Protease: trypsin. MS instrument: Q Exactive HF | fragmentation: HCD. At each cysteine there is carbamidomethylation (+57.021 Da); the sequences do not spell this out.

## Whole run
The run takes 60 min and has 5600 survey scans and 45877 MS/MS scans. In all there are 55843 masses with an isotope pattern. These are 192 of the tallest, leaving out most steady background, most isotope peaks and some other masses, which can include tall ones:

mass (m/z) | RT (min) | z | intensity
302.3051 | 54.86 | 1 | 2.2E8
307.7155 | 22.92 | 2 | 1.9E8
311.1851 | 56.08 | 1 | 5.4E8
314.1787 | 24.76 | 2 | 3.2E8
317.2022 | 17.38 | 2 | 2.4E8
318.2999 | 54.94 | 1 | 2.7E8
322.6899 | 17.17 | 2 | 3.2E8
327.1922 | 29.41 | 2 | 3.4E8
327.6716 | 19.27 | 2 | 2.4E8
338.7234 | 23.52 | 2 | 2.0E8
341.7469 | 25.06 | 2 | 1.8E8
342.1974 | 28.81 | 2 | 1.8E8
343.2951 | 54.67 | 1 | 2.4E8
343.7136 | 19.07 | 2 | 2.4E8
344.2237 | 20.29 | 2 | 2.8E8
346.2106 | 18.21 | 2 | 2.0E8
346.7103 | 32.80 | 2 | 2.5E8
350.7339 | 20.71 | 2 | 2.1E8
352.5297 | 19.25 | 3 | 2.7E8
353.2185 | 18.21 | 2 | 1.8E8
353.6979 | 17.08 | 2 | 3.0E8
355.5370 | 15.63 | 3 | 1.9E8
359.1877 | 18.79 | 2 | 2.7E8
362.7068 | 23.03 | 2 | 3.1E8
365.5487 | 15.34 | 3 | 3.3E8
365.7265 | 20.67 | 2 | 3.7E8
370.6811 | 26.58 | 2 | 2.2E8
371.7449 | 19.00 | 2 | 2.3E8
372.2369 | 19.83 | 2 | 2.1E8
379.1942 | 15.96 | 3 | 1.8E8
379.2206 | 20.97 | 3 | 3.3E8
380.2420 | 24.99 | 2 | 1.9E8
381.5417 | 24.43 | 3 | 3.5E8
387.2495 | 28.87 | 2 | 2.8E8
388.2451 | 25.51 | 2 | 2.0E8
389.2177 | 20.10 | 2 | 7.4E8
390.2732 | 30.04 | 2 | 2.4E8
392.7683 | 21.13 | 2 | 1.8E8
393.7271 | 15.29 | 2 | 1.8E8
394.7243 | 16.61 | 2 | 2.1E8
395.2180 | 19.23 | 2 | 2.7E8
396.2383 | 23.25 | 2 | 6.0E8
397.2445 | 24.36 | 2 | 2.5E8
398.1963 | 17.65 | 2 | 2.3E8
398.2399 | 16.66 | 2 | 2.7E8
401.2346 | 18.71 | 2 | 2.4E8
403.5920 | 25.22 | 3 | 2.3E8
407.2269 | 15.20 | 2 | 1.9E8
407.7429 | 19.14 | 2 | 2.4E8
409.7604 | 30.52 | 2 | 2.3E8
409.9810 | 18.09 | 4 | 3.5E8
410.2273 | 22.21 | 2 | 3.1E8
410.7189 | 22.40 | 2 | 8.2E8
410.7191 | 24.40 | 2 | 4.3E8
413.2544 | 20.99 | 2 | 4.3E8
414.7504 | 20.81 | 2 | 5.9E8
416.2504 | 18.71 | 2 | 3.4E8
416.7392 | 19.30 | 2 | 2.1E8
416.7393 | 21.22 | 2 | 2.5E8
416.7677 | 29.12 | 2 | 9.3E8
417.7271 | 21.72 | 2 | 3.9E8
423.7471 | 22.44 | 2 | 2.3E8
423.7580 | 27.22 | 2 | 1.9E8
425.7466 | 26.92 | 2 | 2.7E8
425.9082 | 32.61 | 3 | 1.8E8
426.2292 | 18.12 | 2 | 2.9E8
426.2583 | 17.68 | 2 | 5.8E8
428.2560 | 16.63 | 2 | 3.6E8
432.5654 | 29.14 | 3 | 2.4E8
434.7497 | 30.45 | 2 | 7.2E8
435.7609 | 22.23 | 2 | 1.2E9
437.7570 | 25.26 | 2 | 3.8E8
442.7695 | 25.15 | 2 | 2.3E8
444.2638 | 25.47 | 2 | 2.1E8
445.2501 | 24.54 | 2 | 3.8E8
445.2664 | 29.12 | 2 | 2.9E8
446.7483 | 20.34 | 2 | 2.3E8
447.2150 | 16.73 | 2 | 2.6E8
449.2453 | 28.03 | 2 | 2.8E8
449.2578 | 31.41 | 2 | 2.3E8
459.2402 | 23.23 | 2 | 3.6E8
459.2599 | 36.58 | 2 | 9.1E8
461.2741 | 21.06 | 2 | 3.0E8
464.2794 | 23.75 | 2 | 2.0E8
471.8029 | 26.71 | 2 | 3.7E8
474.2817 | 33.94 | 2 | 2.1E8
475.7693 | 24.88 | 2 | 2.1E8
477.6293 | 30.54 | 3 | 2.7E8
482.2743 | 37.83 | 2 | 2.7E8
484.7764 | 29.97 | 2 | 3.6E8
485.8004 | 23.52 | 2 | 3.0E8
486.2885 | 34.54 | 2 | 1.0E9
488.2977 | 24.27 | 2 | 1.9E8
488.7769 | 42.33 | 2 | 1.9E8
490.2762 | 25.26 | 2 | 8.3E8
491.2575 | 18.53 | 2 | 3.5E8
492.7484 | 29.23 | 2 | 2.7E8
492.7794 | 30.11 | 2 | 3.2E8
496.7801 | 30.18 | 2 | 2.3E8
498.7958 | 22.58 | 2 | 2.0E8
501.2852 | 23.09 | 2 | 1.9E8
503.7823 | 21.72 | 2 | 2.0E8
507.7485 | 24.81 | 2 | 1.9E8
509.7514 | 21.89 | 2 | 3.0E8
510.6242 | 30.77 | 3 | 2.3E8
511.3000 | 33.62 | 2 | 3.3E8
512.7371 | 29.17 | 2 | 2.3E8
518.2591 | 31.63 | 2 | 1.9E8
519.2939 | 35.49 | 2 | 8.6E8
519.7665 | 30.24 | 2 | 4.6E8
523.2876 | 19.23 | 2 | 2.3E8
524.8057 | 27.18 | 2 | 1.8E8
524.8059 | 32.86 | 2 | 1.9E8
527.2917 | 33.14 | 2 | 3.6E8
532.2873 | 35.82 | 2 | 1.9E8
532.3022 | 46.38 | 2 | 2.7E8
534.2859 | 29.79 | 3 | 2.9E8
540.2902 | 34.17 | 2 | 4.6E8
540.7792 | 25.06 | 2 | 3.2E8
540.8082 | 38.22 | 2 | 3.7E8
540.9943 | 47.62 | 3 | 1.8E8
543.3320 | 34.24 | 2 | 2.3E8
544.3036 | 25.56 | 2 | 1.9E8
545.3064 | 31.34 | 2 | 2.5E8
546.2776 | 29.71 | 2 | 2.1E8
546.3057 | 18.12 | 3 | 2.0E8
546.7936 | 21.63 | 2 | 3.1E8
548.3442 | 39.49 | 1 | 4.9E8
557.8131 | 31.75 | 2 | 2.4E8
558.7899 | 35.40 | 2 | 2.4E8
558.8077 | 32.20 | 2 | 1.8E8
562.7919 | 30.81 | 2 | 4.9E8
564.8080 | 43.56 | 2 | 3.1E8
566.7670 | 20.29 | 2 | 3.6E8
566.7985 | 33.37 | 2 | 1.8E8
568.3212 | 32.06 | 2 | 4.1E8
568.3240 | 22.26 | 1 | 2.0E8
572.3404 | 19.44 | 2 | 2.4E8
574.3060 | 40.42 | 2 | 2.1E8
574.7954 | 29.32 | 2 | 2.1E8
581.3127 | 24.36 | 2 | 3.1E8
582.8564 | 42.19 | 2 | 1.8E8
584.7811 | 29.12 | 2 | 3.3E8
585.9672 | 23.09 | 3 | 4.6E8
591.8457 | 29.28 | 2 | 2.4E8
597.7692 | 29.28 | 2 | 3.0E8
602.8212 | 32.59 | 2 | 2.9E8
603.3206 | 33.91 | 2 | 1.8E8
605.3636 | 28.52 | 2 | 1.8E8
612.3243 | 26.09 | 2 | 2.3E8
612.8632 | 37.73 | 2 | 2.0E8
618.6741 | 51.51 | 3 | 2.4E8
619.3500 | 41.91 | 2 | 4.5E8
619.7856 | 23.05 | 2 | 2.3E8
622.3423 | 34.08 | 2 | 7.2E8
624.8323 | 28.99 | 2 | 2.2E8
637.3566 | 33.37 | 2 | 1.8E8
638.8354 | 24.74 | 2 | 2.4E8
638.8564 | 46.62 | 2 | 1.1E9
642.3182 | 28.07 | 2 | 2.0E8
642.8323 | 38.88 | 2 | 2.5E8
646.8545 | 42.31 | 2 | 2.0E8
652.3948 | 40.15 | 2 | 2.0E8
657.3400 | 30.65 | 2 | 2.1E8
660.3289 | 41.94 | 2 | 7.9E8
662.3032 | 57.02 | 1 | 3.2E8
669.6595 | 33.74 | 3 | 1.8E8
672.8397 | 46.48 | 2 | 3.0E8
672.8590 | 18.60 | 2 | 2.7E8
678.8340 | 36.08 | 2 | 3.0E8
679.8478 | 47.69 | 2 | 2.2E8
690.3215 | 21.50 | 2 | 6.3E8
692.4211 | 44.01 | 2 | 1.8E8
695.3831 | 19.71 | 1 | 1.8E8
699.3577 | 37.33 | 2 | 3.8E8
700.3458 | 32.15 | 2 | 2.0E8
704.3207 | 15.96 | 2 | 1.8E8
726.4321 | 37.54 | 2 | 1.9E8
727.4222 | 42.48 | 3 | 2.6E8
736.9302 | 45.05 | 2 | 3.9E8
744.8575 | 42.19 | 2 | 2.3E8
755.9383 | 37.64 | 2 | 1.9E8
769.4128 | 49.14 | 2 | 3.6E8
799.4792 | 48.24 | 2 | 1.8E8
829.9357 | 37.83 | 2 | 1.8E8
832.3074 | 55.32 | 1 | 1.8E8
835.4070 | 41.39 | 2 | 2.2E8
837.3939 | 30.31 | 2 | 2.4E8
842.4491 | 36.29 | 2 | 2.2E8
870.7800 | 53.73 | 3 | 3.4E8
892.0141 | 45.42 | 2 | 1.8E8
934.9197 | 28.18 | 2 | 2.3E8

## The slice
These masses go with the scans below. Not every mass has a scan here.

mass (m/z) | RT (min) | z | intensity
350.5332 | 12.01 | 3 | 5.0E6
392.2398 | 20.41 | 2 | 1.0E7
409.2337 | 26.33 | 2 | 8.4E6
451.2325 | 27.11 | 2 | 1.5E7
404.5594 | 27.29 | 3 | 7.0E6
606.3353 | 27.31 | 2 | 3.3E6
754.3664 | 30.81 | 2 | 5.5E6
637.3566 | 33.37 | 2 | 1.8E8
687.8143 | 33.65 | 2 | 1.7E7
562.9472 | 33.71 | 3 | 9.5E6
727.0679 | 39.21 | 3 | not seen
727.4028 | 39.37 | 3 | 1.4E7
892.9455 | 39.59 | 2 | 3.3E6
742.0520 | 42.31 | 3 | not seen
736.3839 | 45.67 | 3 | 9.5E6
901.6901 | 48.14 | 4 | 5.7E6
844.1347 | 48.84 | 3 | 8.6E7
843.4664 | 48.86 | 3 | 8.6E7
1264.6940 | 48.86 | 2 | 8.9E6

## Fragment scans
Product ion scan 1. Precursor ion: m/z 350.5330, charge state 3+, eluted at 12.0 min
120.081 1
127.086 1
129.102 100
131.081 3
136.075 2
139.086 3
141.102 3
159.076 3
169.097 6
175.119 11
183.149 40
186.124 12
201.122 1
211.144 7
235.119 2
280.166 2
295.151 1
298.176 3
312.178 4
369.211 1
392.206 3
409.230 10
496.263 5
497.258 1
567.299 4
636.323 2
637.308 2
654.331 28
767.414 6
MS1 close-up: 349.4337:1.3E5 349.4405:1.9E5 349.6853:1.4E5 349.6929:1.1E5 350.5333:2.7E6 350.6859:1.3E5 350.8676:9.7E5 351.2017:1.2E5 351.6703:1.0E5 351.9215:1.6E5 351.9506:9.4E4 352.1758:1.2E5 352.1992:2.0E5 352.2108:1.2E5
Interpreted peaks:
b2-NH3 169.097
y1 175.119
b2 186.124
internal PIS-H2O 280.166
y2-NH3 295.151
internal PIS 298.176
y2 312.178
internal PISA 369.211
y3-NH3 392.206
y3 409.230
y4 496.263
y5 567.299
y6-H2O 636.323
y6-NH3 637.308
y6 654.331
y7 767.414
Rank 1: GKPISASPHR
Certainty: 99%
Runners-up: none

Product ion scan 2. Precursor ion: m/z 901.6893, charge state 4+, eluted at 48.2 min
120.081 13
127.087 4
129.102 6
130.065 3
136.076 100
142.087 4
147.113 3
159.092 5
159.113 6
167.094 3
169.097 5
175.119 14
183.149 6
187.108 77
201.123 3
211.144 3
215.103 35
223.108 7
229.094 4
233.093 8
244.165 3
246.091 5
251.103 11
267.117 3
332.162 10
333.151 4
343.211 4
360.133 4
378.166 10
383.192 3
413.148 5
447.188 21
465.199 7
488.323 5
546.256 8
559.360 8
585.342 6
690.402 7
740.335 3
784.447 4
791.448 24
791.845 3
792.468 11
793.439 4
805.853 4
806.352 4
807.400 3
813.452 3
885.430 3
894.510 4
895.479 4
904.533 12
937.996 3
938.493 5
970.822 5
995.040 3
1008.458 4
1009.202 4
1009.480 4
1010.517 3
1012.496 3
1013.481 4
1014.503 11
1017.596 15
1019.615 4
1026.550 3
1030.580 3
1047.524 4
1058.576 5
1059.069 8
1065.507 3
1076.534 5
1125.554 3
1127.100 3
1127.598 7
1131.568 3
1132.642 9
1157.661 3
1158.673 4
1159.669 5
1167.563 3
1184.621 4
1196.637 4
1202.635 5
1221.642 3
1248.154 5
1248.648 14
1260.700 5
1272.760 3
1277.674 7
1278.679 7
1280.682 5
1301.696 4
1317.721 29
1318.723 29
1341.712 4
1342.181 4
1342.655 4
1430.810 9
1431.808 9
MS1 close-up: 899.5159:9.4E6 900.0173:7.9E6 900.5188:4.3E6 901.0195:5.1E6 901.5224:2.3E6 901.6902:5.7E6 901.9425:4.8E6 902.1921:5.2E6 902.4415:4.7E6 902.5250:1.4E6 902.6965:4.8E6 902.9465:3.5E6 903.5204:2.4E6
Interpreted peaks:
imm Y 136.076
imm W 159.092
y1 175.119
a2 187.108
internal IS 201.123
b2 215.103
internal YS-CO 223.108
internal NN 229.094
internal YS-H2O 233.093
internal MN 246.091
internal YS 251.103
internal MNN 360.133
b3 378.166
b4-H2O 447.188
b4 465.199
y4 488.323
b5-H2O 546.256
y5 559.360
y6 690.402
y14 2+ 784.447
y7 791.448
y8 904.533
y17 2+ 937.996
y17 2+ 13C 938.493
y20 2+ 1058.576
y20 2+ 13C 1059.069
y21 2+ 1127.100
y21 2+ 13C 1127.598
y10 1132.642
y24 2+ 1248.154
y24 2+ 13C 1248.648
y11 1260.700
y12 1317.721
y12 13C 1318.723
y13 1430.810
y13 13C 1431.808
Rank 1: DVYSVMNNWGANHGAISYGHIGQDLITMASILR
Certainty: 90%
Runners-up: none

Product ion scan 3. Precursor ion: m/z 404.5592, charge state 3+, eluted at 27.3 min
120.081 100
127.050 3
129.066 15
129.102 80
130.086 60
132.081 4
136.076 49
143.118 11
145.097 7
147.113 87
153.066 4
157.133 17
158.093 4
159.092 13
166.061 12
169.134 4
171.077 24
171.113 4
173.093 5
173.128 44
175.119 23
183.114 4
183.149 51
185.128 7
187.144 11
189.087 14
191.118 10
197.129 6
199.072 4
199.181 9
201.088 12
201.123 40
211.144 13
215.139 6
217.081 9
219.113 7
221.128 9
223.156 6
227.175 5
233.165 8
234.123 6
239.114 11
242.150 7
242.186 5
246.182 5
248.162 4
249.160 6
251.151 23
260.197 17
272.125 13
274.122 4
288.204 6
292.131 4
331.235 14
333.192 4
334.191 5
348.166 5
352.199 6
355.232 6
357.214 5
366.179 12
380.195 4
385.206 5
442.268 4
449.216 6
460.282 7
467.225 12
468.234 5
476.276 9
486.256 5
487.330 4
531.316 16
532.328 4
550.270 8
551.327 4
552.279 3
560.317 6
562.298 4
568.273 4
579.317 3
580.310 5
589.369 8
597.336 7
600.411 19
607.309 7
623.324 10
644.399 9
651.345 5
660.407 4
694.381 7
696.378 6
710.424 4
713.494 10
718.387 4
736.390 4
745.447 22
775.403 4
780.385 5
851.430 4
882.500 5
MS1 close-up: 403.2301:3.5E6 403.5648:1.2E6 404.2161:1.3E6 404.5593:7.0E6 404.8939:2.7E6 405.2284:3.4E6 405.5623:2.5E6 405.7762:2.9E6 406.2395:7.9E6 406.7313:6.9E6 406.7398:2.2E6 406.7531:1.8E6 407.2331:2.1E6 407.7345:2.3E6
Interpreted peaks:
y1-H2O 129.102
y1-NH3 130.086
y1 147.113
a2 189.087
b2-H2O 199.072
b2 217.081
y2-H2O 242.186
y2 260.197
internal AEA 272.125
y3 331.235
internal IHT 352.199
internal DIH 366.179
internal LAEA 385.206
y4-H2O 442.268
b4-H2O 449.216
y4 460.282
b4 467.225
y5 531.316
b5 568.273
y6 644.399
y7 745.447
y8 882.500
Rank 1: TDIHTLAEAIK
Certainty: 99%
Runners-up: none

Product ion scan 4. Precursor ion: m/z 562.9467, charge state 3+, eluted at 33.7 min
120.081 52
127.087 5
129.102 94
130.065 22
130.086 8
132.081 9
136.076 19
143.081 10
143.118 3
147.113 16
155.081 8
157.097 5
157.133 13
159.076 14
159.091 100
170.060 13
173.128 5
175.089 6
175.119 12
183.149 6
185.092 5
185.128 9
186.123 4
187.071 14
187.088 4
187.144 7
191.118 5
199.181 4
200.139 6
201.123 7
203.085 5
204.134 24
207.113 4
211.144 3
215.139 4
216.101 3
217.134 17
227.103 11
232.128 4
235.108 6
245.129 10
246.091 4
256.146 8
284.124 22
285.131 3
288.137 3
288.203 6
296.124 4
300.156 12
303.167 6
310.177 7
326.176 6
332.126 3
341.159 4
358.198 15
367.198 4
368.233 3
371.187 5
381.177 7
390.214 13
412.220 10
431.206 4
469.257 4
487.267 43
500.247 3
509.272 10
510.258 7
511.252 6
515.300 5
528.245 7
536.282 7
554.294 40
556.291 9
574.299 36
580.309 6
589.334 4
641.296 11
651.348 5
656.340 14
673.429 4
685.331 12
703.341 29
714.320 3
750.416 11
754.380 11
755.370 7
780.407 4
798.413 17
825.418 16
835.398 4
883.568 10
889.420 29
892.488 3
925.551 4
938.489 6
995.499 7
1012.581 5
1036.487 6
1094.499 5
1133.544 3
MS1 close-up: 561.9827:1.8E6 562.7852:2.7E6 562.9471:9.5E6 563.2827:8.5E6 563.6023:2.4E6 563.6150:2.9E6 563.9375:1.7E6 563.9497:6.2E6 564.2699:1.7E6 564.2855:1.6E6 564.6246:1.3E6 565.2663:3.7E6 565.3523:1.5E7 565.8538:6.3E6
Interpreted peaks:
imm F 120.081
b3-H2O 2+ 127.087
y1-H2O 129.102
y1-NH3 130.086
b2 143.081
y1 147.113
internal PG 155.081
internal SP-CO 157.097
internal GE-CO 159.076
imm W 159.091
internal SP 185.092
y2-H2O 186.123
internal GE 187.071
internal AK 200.139
y2 204.134
internal PF-CO 217.134
internal EP 227.103
internal PF 245.129
internal PGE 284.124
b7 2+ 326.176
internal PWG 341.159
b4 368.233
internal PGEP 381.177
y3 390.214
internal KPGE 412.220
internal PFW 431.206
y4-H2O 469.257
y4 487.267
internal PGEPF 528.245
b6-H2O 536.282
b6 554.294
y5-H2O 556.291
y5 574.299
b7 651.348
y6-H2O 685.331
y6 703.341
internal PGEPFW 714.320
b8-H2O 780.407
b8 798.413
y7 889.420
y8 1036.487
y9 1133.544
Rank 1: AAKPGEPFWESPWGK
Certainty: 99%
Runners-up: none

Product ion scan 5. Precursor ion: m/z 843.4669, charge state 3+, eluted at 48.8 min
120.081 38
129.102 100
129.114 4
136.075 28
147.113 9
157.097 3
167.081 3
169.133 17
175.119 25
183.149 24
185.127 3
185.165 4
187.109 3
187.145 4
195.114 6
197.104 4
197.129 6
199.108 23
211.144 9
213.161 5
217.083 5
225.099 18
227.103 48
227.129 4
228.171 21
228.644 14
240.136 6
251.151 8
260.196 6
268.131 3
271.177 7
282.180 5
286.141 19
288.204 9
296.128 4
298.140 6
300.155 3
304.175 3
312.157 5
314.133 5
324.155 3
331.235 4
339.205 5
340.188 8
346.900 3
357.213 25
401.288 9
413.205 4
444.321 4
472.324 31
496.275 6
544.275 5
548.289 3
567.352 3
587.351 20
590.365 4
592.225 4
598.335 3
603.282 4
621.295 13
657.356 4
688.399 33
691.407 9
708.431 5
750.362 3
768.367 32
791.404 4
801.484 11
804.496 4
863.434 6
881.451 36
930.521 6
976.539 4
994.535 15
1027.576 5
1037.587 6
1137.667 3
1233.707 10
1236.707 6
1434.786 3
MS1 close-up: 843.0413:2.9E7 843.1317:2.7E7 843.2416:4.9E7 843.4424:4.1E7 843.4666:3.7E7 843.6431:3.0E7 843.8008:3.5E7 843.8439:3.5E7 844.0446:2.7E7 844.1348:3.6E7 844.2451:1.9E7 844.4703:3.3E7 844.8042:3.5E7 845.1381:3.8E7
Interpreted peaks:
imm F 120.081
y1-H2O 129.102
imm Y 136.075
y1 147.113
a2 197.104
b2 225.099
y2 260.196
internal PEA 298.140
internal EAV 300.155
internal PVD 312.157
internal SPE 314.133
y3 331.235
internal PVDT 413.205
y4 444.321
internal PEAVF 544.275
b6-H2O 603.282
b6 621.295
internal PEAVFI 657.356
y6-NH3 691.407
y6 708.431
b7-H2O 750.362
b7 768.367
b8-H2O 863.434
b8 881.451
b9 994.535
y9 1037.587
y11 1233.707
y13 1434.786
Rank 1: HSPEAVFIIVSNPVDTLTYLALK picked at isotope +1
Certainty: 99%
Runners-up: none

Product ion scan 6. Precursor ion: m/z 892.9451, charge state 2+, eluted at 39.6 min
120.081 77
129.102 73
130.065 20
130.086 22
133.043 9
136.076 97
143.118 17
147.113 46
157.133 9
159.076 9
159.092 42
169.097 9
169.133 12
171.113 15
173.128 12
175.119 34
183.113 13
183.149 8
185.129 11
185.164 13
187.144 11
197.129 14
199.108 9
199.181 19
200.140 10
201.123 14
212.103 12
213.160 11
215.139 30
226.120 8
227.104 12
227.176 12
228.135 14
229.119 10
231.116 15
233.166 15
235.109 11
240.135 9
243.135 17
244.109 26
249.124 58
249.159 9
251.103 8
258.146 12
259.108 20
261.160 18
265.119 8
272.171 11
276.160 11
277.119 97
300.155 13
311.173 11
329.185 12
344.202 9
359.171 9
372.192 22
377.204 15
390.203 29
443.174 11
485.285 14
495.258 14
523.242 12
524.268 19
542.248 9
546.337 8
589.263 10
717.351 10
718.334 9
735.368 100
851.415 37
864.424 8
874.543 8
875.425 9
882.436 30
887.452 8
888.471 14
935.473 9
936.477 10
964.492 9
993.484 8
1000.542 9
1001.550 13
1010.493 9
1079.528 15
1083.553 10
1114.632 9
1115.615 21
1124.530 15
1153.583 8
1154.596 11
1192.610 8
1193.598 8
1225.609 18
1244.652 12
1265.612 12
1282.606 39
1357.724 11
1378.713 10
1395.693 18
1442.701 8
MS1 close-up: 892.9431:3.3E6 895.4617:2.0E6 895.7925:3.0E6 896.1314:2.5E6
Interpreted peaks: no ion series assigned
Rank 1: not identified

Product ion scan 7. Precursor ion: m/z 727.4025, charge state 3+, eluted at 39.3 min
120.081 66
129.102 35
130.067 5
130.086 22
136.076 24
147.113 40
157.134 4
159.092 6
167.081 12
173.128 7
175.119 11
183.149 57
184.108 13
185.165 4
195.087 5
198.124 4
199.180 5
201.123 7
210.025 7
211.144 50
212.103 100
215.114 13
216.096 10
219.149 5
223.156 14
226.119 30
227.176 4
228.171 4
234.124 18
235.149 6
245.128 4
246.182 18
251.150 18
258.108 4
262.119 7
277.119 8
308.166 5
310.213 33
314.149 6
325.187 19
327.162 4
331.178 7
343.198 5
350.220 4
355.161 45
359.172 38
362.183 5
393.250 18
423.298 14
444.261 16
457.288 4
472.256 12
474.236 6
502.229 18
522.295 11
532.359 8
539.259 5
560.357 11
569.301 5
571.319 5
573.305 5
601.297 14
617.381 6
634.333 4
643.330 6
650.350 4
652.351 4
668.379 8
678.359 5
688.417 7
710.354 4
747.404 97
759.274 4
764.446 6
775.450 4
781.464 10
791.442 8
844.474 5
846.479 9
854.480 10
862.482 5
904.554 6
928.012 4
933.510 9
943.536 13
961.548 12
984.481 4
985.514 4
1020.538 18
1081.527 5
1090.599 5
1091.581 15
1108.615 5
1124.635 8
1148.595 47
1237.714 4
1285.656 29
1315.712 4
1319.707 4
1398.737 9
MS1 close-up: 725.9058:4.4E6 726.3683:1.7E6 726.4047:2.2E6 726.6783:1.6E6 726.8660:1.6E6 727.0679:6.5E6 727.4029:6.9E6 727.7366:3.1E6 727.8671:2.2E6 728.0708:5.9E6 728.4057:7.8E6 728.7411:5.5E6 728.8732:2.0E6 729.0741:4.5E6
Interpreted peaks:
imm F 120.081
y1-H2O 129.102
y1-NH3 130.086
y1 147.113
a2 183.149
internal PN-CO 184.108
internal HG 195.087
internal PQ-CO 198.124
b2 211.144
internal PN 212.103
internal GAS 216.096
internal LH-CO 223.156
internal PQ 226.119
y2-H2O 228.171
internal NF-CO 234.124
internal FP 245.128
y2 246.182
internal LH 251.150
internal QE 258.108
internal NF 262.119
internal EF 277.119
internal PIV 310.213
b3 325.187
internal VLH 350.220
internal PQE 355.161
internal PNF 359.172
y3 393.250
internal PIVL 423.298
a4 444.261
b4 472.256
internal PQEF 502.229
y4 522.295
internal PIVLH 560.357
internal PQEFV 601.297
internal PIVLHG 617.381
y12 2+ 643.330
y5 650.350
internal PNFPIV 668.379
y6 747.404
b7 781.464
y7 846.479
y16 2+ 854.480
y17 2+ 928.012
y8 933.510
y9 1020.538
y10 1091.581
y11 1148.595
y12 1285.656
b13-H2O 1315.712
y13 1398.737
Rank 1: LPNFPIVLHGASSVPQEFVK picked at isotope +1
Certainty: 99%
Runners-up: none

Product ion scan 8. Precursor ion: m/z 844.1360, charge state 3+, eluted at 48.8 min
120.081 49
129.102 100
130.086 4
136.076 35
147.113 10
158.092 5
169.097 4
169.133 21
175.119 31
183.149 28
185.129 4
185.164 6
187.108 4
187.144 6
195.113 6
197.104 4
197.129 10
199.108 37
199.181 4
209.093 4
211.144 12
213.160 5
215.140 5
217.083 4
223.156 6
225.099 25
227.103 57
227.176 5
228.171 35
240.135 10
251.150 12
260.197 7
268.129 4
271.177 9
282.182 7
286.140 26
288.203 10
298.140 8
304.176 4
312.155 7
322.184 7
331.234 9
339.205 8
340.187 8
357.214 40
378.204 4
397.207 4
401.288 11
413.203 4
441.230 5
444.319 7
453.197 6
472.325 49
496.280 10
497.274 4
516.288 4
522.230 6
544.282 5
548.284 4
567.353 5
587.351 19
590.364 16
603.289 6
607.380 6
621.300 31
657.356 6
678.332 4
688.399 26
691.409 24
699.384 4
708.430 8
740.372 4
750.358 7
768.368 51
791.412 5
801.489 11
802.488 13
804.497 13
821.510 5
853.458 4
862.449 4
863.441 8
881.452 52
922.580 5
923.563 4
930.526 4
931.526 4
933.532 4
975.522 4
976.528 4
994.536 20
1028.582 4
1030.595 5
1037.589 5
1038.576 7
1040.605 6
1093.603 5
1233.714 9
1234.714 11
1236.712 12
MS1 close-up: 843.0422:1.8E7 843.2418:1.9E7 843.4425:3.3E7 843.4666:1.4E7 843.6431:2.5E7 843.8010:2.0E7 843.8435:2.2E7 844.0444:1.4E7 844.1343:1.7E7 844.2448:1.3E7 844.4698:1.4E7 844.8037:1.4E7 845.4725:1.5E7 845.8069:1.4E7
Interpreted peaks:
imm F 120.081
y1-H2O 129.102
y1-NH3 130.086
imm Y 136.076
y1 147.113
a2 197.104
b2 225.099
y2 260.197
internal PEA 298.140
internal PVD 312.155
y3 331.234
internal LTY 378.204
internal PEAV 397.207
internal PVDT 413.203
b8 2+ 441.230
y4 444.319
b5 522.230
b6-H2O 603.289
y5 607.380
b6 621.300
internal PEAVFI 657.356
y6-NH3 691.409
y6 708.430
a7 740.372
b7-H2O 750.358
b7 768.368
y7 821.510
a8 853.458
b8-H2O 863.441
b8 881.452
b9-H2O 976.528
b9 994.536
y19-NH3 2+ 1030.595
y9 1037.589
b10 1093.603
y11 1233.714
y11 13C 1234.714
Rank 1: HSPEAVFIIVSNPVDTLTYLALK picked at isotope +3
Certainty: 98%
Runners-up: none

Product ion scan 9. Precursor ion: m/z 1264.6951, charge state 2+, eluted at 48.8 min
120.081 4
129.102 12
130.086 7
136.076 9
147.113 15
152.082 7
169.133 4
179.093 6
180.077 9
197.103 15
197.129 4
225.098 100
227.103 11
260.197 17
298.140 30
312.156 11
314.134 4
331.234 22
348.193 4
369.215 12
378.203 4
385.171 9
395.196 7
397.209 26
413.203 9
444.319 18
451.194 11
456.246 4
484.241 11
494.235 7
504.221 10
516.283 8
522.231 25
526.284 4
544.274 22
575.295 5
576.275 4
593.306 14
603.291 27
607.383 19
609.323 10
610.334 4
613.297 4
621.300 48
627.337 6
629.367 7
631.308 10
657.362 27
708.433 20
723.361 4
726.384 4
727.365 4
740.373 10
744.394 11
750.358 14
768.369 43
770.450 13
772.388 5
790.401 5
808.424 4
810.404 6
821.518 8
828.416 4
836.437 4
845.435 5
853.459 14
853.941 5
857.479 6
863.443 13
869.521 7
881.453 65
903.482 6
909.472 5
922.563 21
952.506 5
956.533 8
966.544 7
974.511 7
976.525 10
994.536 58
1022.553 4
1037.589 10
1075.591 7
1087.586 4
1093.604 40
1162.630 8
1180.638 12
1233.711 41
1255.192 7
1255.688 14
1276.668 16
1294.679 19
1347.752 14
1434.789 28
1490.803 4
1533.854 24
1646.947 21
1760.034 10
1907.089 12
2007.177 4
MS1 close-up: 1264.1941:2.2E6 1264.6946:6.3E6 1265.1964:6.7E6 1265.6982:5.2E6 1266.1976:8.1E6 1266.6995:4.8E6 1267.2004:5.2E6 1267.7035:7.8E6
Interpreted peaks:
imm F 120.081
y1-H2O 129.102
y1-NH3 130.086
imm Y 136.076
y1 147.113
internal PV-CO 169.133
a2 197.103
internal PV 197.129
b2 225.098
internal PE 227.103
y2 260.197
internal PEA 298.140
internal PVD 312.156
internal SPE 314.134
y3 331.234
internal YLA 348.193
internal LTY 378.203
internal SPEA 385.171
internal PEAV 397.209
internal PVDT 413.203
y4 444.319
b4 451.194
a5 494.235
b5-H2O 504.221
b5 522.231
internal PVDTL 526.284
internal PEAVF 544.274
a6 593.306
b6-H2O 603.291
y5 607.383
b6 621.300
internal PVDTLT 627.337
internal PEAVFI 657.362
y6 708.433
a7 740.373
b7-H2O 750.358
b7 768.369
y7 821.518
b16-NH3 2+ 845.435
a8 853.459
b16 2+ 853.941
b8-H2O 863.443
b8 881.453
y8 922.563
a9 966.544
b9-H2O 976.525
b9 994.536
y9 1037.589
b10-H2O 1075.591
b10 1093.604
b11-H2O 1162.630
b11 1180.638
y11 1233.711
precursor-H2O 2+ 1255.192
precursor-NH3 2+ 1255.688
b12-H2O 1276.668
b12 1294.679
y12 1347.752
y13 1434.789
b14 1490.803
y14 1533.854
y15 1646.947
y16 1760.034
y17 1907.089
Rank 1: HSPEAVFIIVSNPVDTLTYLALK picked at isotope +1
Certainty: 99%
Runners-up: none

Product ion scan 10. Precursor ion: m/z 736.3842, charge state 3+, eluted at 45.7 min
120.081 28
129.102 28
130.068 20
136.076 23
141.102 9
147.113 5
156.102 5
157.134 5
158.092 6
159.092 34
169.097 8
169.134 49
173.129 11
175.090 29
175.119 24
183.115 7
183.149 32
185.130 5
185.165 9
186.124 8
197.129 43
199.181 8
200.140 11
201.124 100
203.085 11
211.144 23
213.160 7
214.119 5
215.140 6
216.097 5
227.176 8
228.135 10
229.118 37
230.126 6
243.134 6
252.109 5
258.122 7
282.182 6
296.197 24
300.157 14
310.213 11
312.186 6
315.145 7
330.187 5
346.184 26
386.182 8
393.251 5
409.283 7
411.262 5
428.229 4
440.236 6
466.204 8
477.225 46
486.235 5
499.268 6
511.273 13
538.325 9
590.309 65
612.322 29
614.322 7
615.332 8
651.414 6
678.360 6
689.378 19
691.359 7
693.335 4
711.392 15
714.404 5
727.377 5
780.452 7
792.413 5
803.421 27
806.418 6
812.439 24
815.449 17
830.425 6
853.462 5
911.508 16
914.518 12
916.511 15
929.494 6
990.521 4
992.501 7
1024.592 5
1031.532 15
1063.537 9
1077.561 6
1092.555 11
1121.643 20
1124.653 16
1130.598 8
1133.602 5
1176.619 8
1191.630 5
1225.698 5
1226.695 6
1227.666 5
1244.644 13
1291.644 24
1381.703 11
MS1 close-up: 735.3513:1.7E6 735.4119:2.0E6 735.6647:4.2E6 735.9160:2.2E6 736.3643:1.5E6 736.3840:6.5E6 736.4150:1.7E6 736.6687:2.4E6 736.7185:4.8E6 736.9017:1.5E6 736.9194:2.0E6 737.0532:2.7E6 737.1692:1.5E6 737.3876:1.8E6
Interpreted peaks:
y1-NH3 158.092
imm W 159.092
y1 175.119
a2 201.124
b2 229.118
b3 300.157
y4 346.184
internal AWQ 386.182
internal WQL 428.229
internal HNVD 466.204
y5 477.225
b4 486.235
internal IAWQ 499.268
y6 590.309
y7 689.378
y13 2+ 691.359
b6 727.377
y8 803.421
y9 916.511
y10 1031.532
y11 1130.598
b10 1176.619
y12 1244.644
b11 1291.644
y13 1381.703
Rank 1: DIAWQLVHNVDINVIMGGGR
Certainty: 99%
Runners-up: none

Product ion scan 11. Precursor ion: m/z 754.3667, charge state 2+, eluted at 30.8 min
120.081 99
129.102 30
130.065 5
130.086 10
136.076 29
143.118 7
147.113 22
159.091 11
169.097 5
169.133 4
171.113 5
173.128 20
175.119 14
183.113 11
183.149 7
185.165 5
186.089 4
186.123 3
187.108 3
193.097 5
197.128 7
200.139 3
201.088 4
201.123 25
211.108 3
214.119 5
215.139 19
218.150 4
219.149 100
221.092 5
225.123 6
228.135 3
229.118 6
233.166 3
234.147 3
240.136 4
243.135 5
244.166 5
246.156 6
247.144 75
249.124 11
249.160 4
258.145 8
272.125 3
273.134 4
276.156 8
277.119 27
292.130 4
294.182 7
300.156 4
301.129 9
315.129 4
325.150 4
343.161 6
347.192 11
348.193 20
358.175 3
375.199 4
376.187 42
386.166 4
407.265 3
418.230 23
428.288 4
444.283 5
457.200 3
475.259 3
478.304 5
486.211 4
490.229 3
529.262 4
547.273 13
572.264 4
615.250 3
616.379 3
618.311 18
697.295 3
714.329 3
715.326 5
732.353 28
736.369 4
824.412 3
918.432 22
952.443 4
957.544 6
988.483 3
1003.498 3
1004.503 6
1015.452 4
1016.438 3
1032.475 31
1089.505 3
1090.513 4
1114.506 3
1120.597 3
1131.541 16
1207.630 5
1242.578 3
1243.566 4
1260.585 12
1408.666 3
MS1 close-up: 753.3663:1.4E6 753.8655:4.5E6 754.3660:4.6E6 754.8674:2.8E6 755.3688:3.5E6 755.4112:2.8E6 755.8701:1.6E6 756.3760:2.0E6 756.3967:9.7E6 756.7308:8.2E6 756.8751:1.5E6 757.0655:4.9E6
Interpreted peaks:
imm F 120.081
y1-H2O 129.102
y1-NH3 130.086
y1 147.113
imm W 159.091
internal NA 186.089
internal VN-CO 186.123
internal AE 201.088
internal EV-CO 201.123
internal EV-H2O 211.108
internal VN 214.119
a2 219.149
internal EV 229.118
b2 247.144
internal FE-CO 249.124
y2-H2O 258.145
internal AEA 272.125
internal NW-CO 273.134
y2 276.156
internal FE 277.119
internal NW 301.129
internal NAE 315.129
internal EVN-H2O 325.150
internal EVN 343.161
y3 347.192
a3 348.193
b3-H2O 358.175
b3 376.187
internal NAEA 386.166
y4 418.230
b4 475.259
internal NWNA 486.211
internal FEVN 490.229
y5-H2O 529.262
y5 547.273
y6 618.311
y7-NH3 715.326
y7 732.353
y8 918.432
y9-NH3 1015.452
y9 1032.475
b9 1089.505
b9 13C 1090.513
y10 1131.541
y11-H2O 1242.578
y11-NH3 1243.566
y11 1260.585
Rank 1: VFEVNWNAEAAEK picked at isotope +1
Certainty: 99%
Runners-up: none

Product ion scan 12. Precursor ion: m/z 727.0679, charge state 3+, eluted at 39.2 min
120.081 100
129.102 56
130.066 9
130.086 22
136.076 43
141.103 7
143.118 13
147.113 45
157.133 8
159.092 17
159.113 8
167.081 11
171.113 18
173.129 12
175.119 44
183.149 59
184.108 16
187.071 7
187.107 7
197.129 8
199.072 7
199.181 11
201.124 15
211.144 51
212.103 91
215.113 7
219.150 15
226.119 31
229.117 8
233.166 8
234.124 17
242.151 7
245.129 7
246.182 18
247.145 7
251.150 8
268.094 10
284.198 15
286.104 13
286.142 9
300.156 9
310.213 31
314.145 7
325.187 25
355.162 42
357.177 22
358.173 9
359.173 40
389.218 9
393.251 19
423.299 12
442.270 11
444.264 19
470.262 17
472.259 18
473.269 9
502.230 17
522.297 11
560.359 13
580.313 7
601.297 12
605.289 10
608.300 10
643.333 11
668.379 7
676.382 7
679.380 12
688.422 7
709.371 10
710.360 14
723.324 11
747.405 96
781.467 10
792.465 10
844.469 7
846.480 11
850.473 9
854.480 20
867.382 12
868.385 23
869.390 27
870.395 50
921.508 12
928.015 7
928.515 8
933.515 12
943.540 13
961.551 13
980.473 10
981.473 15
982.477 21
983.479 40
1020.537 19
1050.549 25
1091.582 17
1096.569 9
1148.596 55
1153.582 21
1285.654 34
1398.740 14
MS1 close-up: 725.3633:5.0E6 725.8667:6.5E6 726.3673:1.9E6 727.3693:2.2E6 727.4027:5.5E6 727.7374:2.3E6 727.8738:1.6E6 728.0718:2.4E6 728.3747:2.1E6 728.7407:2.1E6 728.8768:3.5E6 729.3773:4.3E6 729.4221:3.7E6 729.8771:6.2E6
Interpreted peaks:
imm F 120.081
y1-H2O 129.102
y1-NH3 130.086
y1 147.113
a2 183.149
y3 2+ 197.129
b2 211.144
y2 246.182
internal PIV 310.213
b3 325.187
internal PQE 355.162
internal PNF 359.173
y3 393.251
internal PIVL 423.299
a4 444.264
b4 472.259
internal PQEF 502.230
y4 522.297
internal PIVLH 560.359
internal PQEFV 601.297
y12 2+ 643.333
internal PNFPIV 668.379
y6 747.405
b7 781.467
y7 846.480
y16 2+ 854.480
y17 2+ 928.015
y17 2+ 13C 928.515
y8 933.515
y9 1020.537
y10 1091.582
y11 1148.596
y12 1285.654
y13 1398.740
Rank 1: LPNFPIVLHGASSVPQEFVK
Certainty: 99%
Runners-up: none

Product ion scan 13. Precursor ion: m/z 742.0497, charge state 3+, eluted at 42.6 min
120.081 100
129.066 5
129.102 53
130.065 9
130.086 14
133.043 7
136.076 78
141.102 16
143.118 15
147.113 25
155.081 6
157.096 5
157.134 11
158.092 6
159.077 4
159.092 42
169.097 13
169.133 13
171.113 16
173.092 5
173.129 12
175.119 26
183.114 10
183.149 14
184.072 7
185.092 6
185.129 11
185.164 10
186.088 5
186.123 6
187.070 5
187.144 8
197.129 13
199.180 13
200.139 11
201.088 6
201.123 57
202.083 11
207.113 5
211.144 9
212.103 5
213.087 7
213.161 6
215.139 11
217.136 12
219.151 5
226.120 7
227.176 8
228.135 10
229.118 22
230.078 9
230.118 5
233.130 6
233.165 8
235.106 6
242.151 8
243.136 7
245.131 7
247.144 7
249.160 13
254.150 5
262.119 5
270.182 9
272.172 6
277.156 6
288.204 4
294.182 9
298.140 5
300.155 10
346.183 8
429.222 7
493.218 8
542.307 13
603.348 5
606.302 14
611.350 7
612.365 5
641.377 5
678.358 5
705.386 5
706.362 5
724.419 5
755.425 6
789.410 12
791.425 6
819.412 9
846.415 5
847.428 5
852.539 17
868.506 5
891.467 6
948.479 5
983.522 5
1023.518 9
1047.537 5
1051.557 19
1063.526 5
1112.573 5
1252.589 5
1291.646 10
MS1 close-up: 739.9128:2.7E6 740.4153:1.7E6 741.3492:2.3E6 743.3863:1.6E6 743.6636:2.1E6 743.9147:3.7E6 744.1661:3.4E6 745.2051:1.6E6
Interpreted peaks:
y1-NH3 158.092
imm W 159.092
y1 175.119
a2 201.123
b2 229.118
b3 300.155
y4 346.183
y5-CH4SO 429.222
y5 493.218
y6-CH4SO 542.307
y6 606.302
y7-CH4SO 641.377
y8 819.412
y9-CH4SO 868.506
y10-CH4SO 983.522
b11 1291.646
Rank 1: DIAWQLVHNVDINVIM[Oxidation]GGGR picked at isotope +1
Certainty: 90%
Runners-up: none

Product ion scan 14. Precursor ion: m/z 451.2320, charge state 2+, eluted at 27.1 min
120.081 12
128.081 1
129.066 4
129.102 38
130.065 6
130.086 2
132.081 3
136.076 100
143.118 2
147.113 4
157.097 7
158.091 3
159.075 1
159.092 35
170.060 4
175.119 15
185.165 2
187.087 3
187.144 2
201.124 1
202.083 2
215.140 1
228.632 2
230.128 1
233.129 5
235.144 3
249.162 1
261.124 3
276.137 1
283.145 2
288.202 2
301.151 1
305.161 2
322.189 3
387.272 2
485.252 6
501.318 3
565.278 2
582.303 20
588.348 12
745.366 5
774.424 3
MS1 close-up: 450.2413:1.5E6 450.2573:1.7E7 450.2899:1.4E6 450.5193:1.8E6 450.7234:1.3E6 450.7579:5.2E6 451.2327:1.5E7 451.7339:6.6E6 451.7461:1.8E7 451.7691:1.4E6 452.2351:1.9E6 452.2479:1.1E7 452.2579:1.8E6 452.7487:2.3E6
Interpreted peaks:
imm F 120.081
a2 129.102
imm Y 136.076
b2 157.097
y1-NH3 158.091
y1 175.119
internal YP-CO 233.129
internal YP 261.124
y4-NH3 2+ 283.145
y2-NH3 305.161
y2 322.189
y3 485.252
y4-NH3 565.278
y4 582.303
y5 745.366
Rank 1: GVYPYFR
Certainty: 90%
Runners-up: none

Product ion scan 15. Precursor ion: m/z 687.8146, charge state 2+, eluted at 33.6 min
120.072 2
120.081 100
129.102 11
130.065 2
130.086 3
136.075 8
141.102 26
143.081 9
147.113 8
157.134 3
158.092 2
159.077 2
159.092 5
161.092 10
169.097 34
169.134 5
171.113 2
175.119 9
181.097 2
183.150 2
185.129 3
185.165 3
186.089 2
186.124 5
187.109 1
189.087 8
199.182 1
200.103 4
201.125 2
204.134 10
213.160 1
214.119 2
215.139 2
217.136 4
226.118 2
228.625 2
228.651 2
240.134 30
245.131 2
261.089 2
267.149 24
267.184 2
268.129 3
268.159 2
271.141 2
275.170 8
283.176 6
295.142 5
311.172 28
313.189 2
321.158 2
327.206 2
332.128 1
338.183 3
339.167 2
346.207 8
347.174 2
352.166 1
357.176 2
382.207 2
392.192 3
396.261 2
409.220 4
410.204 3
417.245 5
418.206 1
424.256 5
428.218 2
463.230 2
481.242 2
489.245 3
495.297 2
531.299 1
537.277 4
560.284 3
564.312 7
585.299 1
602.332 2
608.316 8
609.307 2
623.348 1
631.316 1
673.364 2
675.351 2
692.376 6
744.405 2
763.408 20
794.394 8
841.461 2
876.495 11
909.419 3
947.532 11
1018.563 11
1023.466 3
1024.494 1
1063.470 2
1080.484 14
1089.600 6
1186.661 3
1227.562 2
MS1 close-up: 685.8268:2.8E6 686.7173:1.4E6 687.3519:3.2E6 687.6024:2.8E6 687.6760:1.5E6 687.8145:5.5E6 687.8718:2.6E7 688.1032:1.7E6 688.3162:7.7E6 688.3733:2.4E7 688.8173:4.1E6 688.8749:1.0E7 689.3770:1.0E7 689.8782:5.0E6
Interpreted peaks:
imm F 120.081
imm Y 136.075
y1-NH3 158.092
imm W 159.092
y1 175.119
a2 267.149
internal AQA 271.141
b2 295.142
y2-NH3 321.158
y2 338.183
b3 352.166
y3-NH3 392.192
y3 409.220
y4 537.277
y5 608.316
y6 794.394
y7 909.419
y8 1023.466
y9-NH3 1063.470
y9 1080.484
y10 1227.562
Rank 1: FFGNDWAQAYR
Certainty: 99%
Runners-up: none
Apparently also in the isolation window: STPAAAIAQFAAAGK [z=2] - y1 147.113, b2 189.087, y2 204.134, y3 275.170, y4 346.207, b4 357.176, y5 417.245, b5 428.218, y6 564.312, y7 692.376, y8 763.408, y9 876.495, y10 947.532, y11 1018.563, y12 1089.600, y13 1186.661

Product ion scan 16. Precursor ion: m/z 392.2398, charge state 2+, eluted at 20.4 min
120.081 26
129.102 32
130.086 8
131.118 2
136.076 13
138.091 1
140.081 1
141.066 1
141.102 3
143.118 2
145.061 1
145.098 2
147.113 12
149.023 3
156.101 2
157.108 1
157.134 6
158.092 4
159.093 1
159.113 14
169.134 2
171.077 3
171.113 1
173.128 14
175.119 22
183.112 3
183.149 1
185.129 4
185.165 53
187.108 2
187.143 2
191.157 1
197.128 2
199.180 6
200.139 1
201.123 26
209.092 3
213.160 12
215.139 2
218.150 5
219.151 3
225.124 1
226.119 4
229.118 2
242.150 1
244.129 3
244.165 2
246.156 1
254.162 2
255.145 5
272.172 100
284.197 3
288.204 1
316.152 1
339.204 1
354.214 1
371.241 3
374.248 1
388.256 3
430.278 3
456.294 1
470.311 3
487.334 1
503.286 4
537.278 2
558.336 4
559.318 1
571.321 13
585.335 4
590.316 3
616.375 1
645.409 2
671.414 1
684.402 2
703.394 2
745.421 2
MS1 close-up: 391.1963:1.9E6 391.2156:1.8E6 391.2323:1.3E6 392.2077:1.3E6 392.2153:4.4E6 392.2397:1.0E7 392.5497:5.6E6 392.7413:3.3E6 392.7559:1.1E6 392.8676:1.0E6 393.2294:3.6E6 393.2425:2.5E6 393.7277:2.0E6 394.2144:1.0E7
Interpreted peaks:
y1-H2O 157.108
internal IA-CO 157.134
y1-NH3 158.092
y1 175.119
internal IA 185.129
a2 185.165
internal ID-CO 201.123
b2 213.160
internal ID 229.118
y2-H2O 254.162
y2-NH3 255.145
y2 272.172
b3 284.197
y5 571.321
y6 684.402
Rank 1: VIAIDPR
Certainty: 45%
Runners-up: none

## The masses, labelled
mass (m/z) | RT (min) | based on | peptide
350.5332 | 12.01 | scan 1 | GKPISASPHR
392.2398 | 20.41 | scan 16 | VIAIDPR (only a guess)
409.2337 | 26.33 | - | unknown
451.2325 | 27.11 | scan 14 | GVYPYFR
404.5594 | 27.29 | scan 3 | TDIHTLAEAIK
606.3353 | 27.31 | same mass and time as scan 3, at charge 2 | TDIHTLAEAIK
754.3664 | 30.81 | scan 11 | VFEVNWNAEAAEK picked at isotope +1
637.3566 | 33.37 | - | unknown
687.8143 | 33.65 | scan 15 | FFGNDWAQAYR
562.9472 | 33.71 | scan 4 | AAKPGEPFWESPWGK
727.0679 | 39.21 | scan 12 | LPNFPIVLHGASSVPQEFVK
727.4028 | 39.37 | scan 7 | LPNFPIVLHGASSVPQEFVK picked at isotope +1
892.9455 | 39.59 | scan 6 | unknown
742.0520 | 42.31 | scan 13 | DIAWQLVHNVDINVIM[Oxidation]GGGR picked at isotope +1
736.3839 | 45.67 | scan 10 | DIAWQLVHNVDINVIMGGGR
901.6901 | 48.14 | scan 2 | DVYSVMNNWGANHGAISYGHIGQDLITMASILR
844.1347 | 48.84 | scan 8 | HSPEAVFIIVSNPVDTLTYLALK picked at isotope +3
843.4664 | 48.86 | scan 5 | HSPEAVFIIVSNPVDTLTYLALK picked at isotope +1
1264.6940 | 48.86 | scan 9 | HSPEAVFIIVSNPVDTLTYLALK picked at isotope +1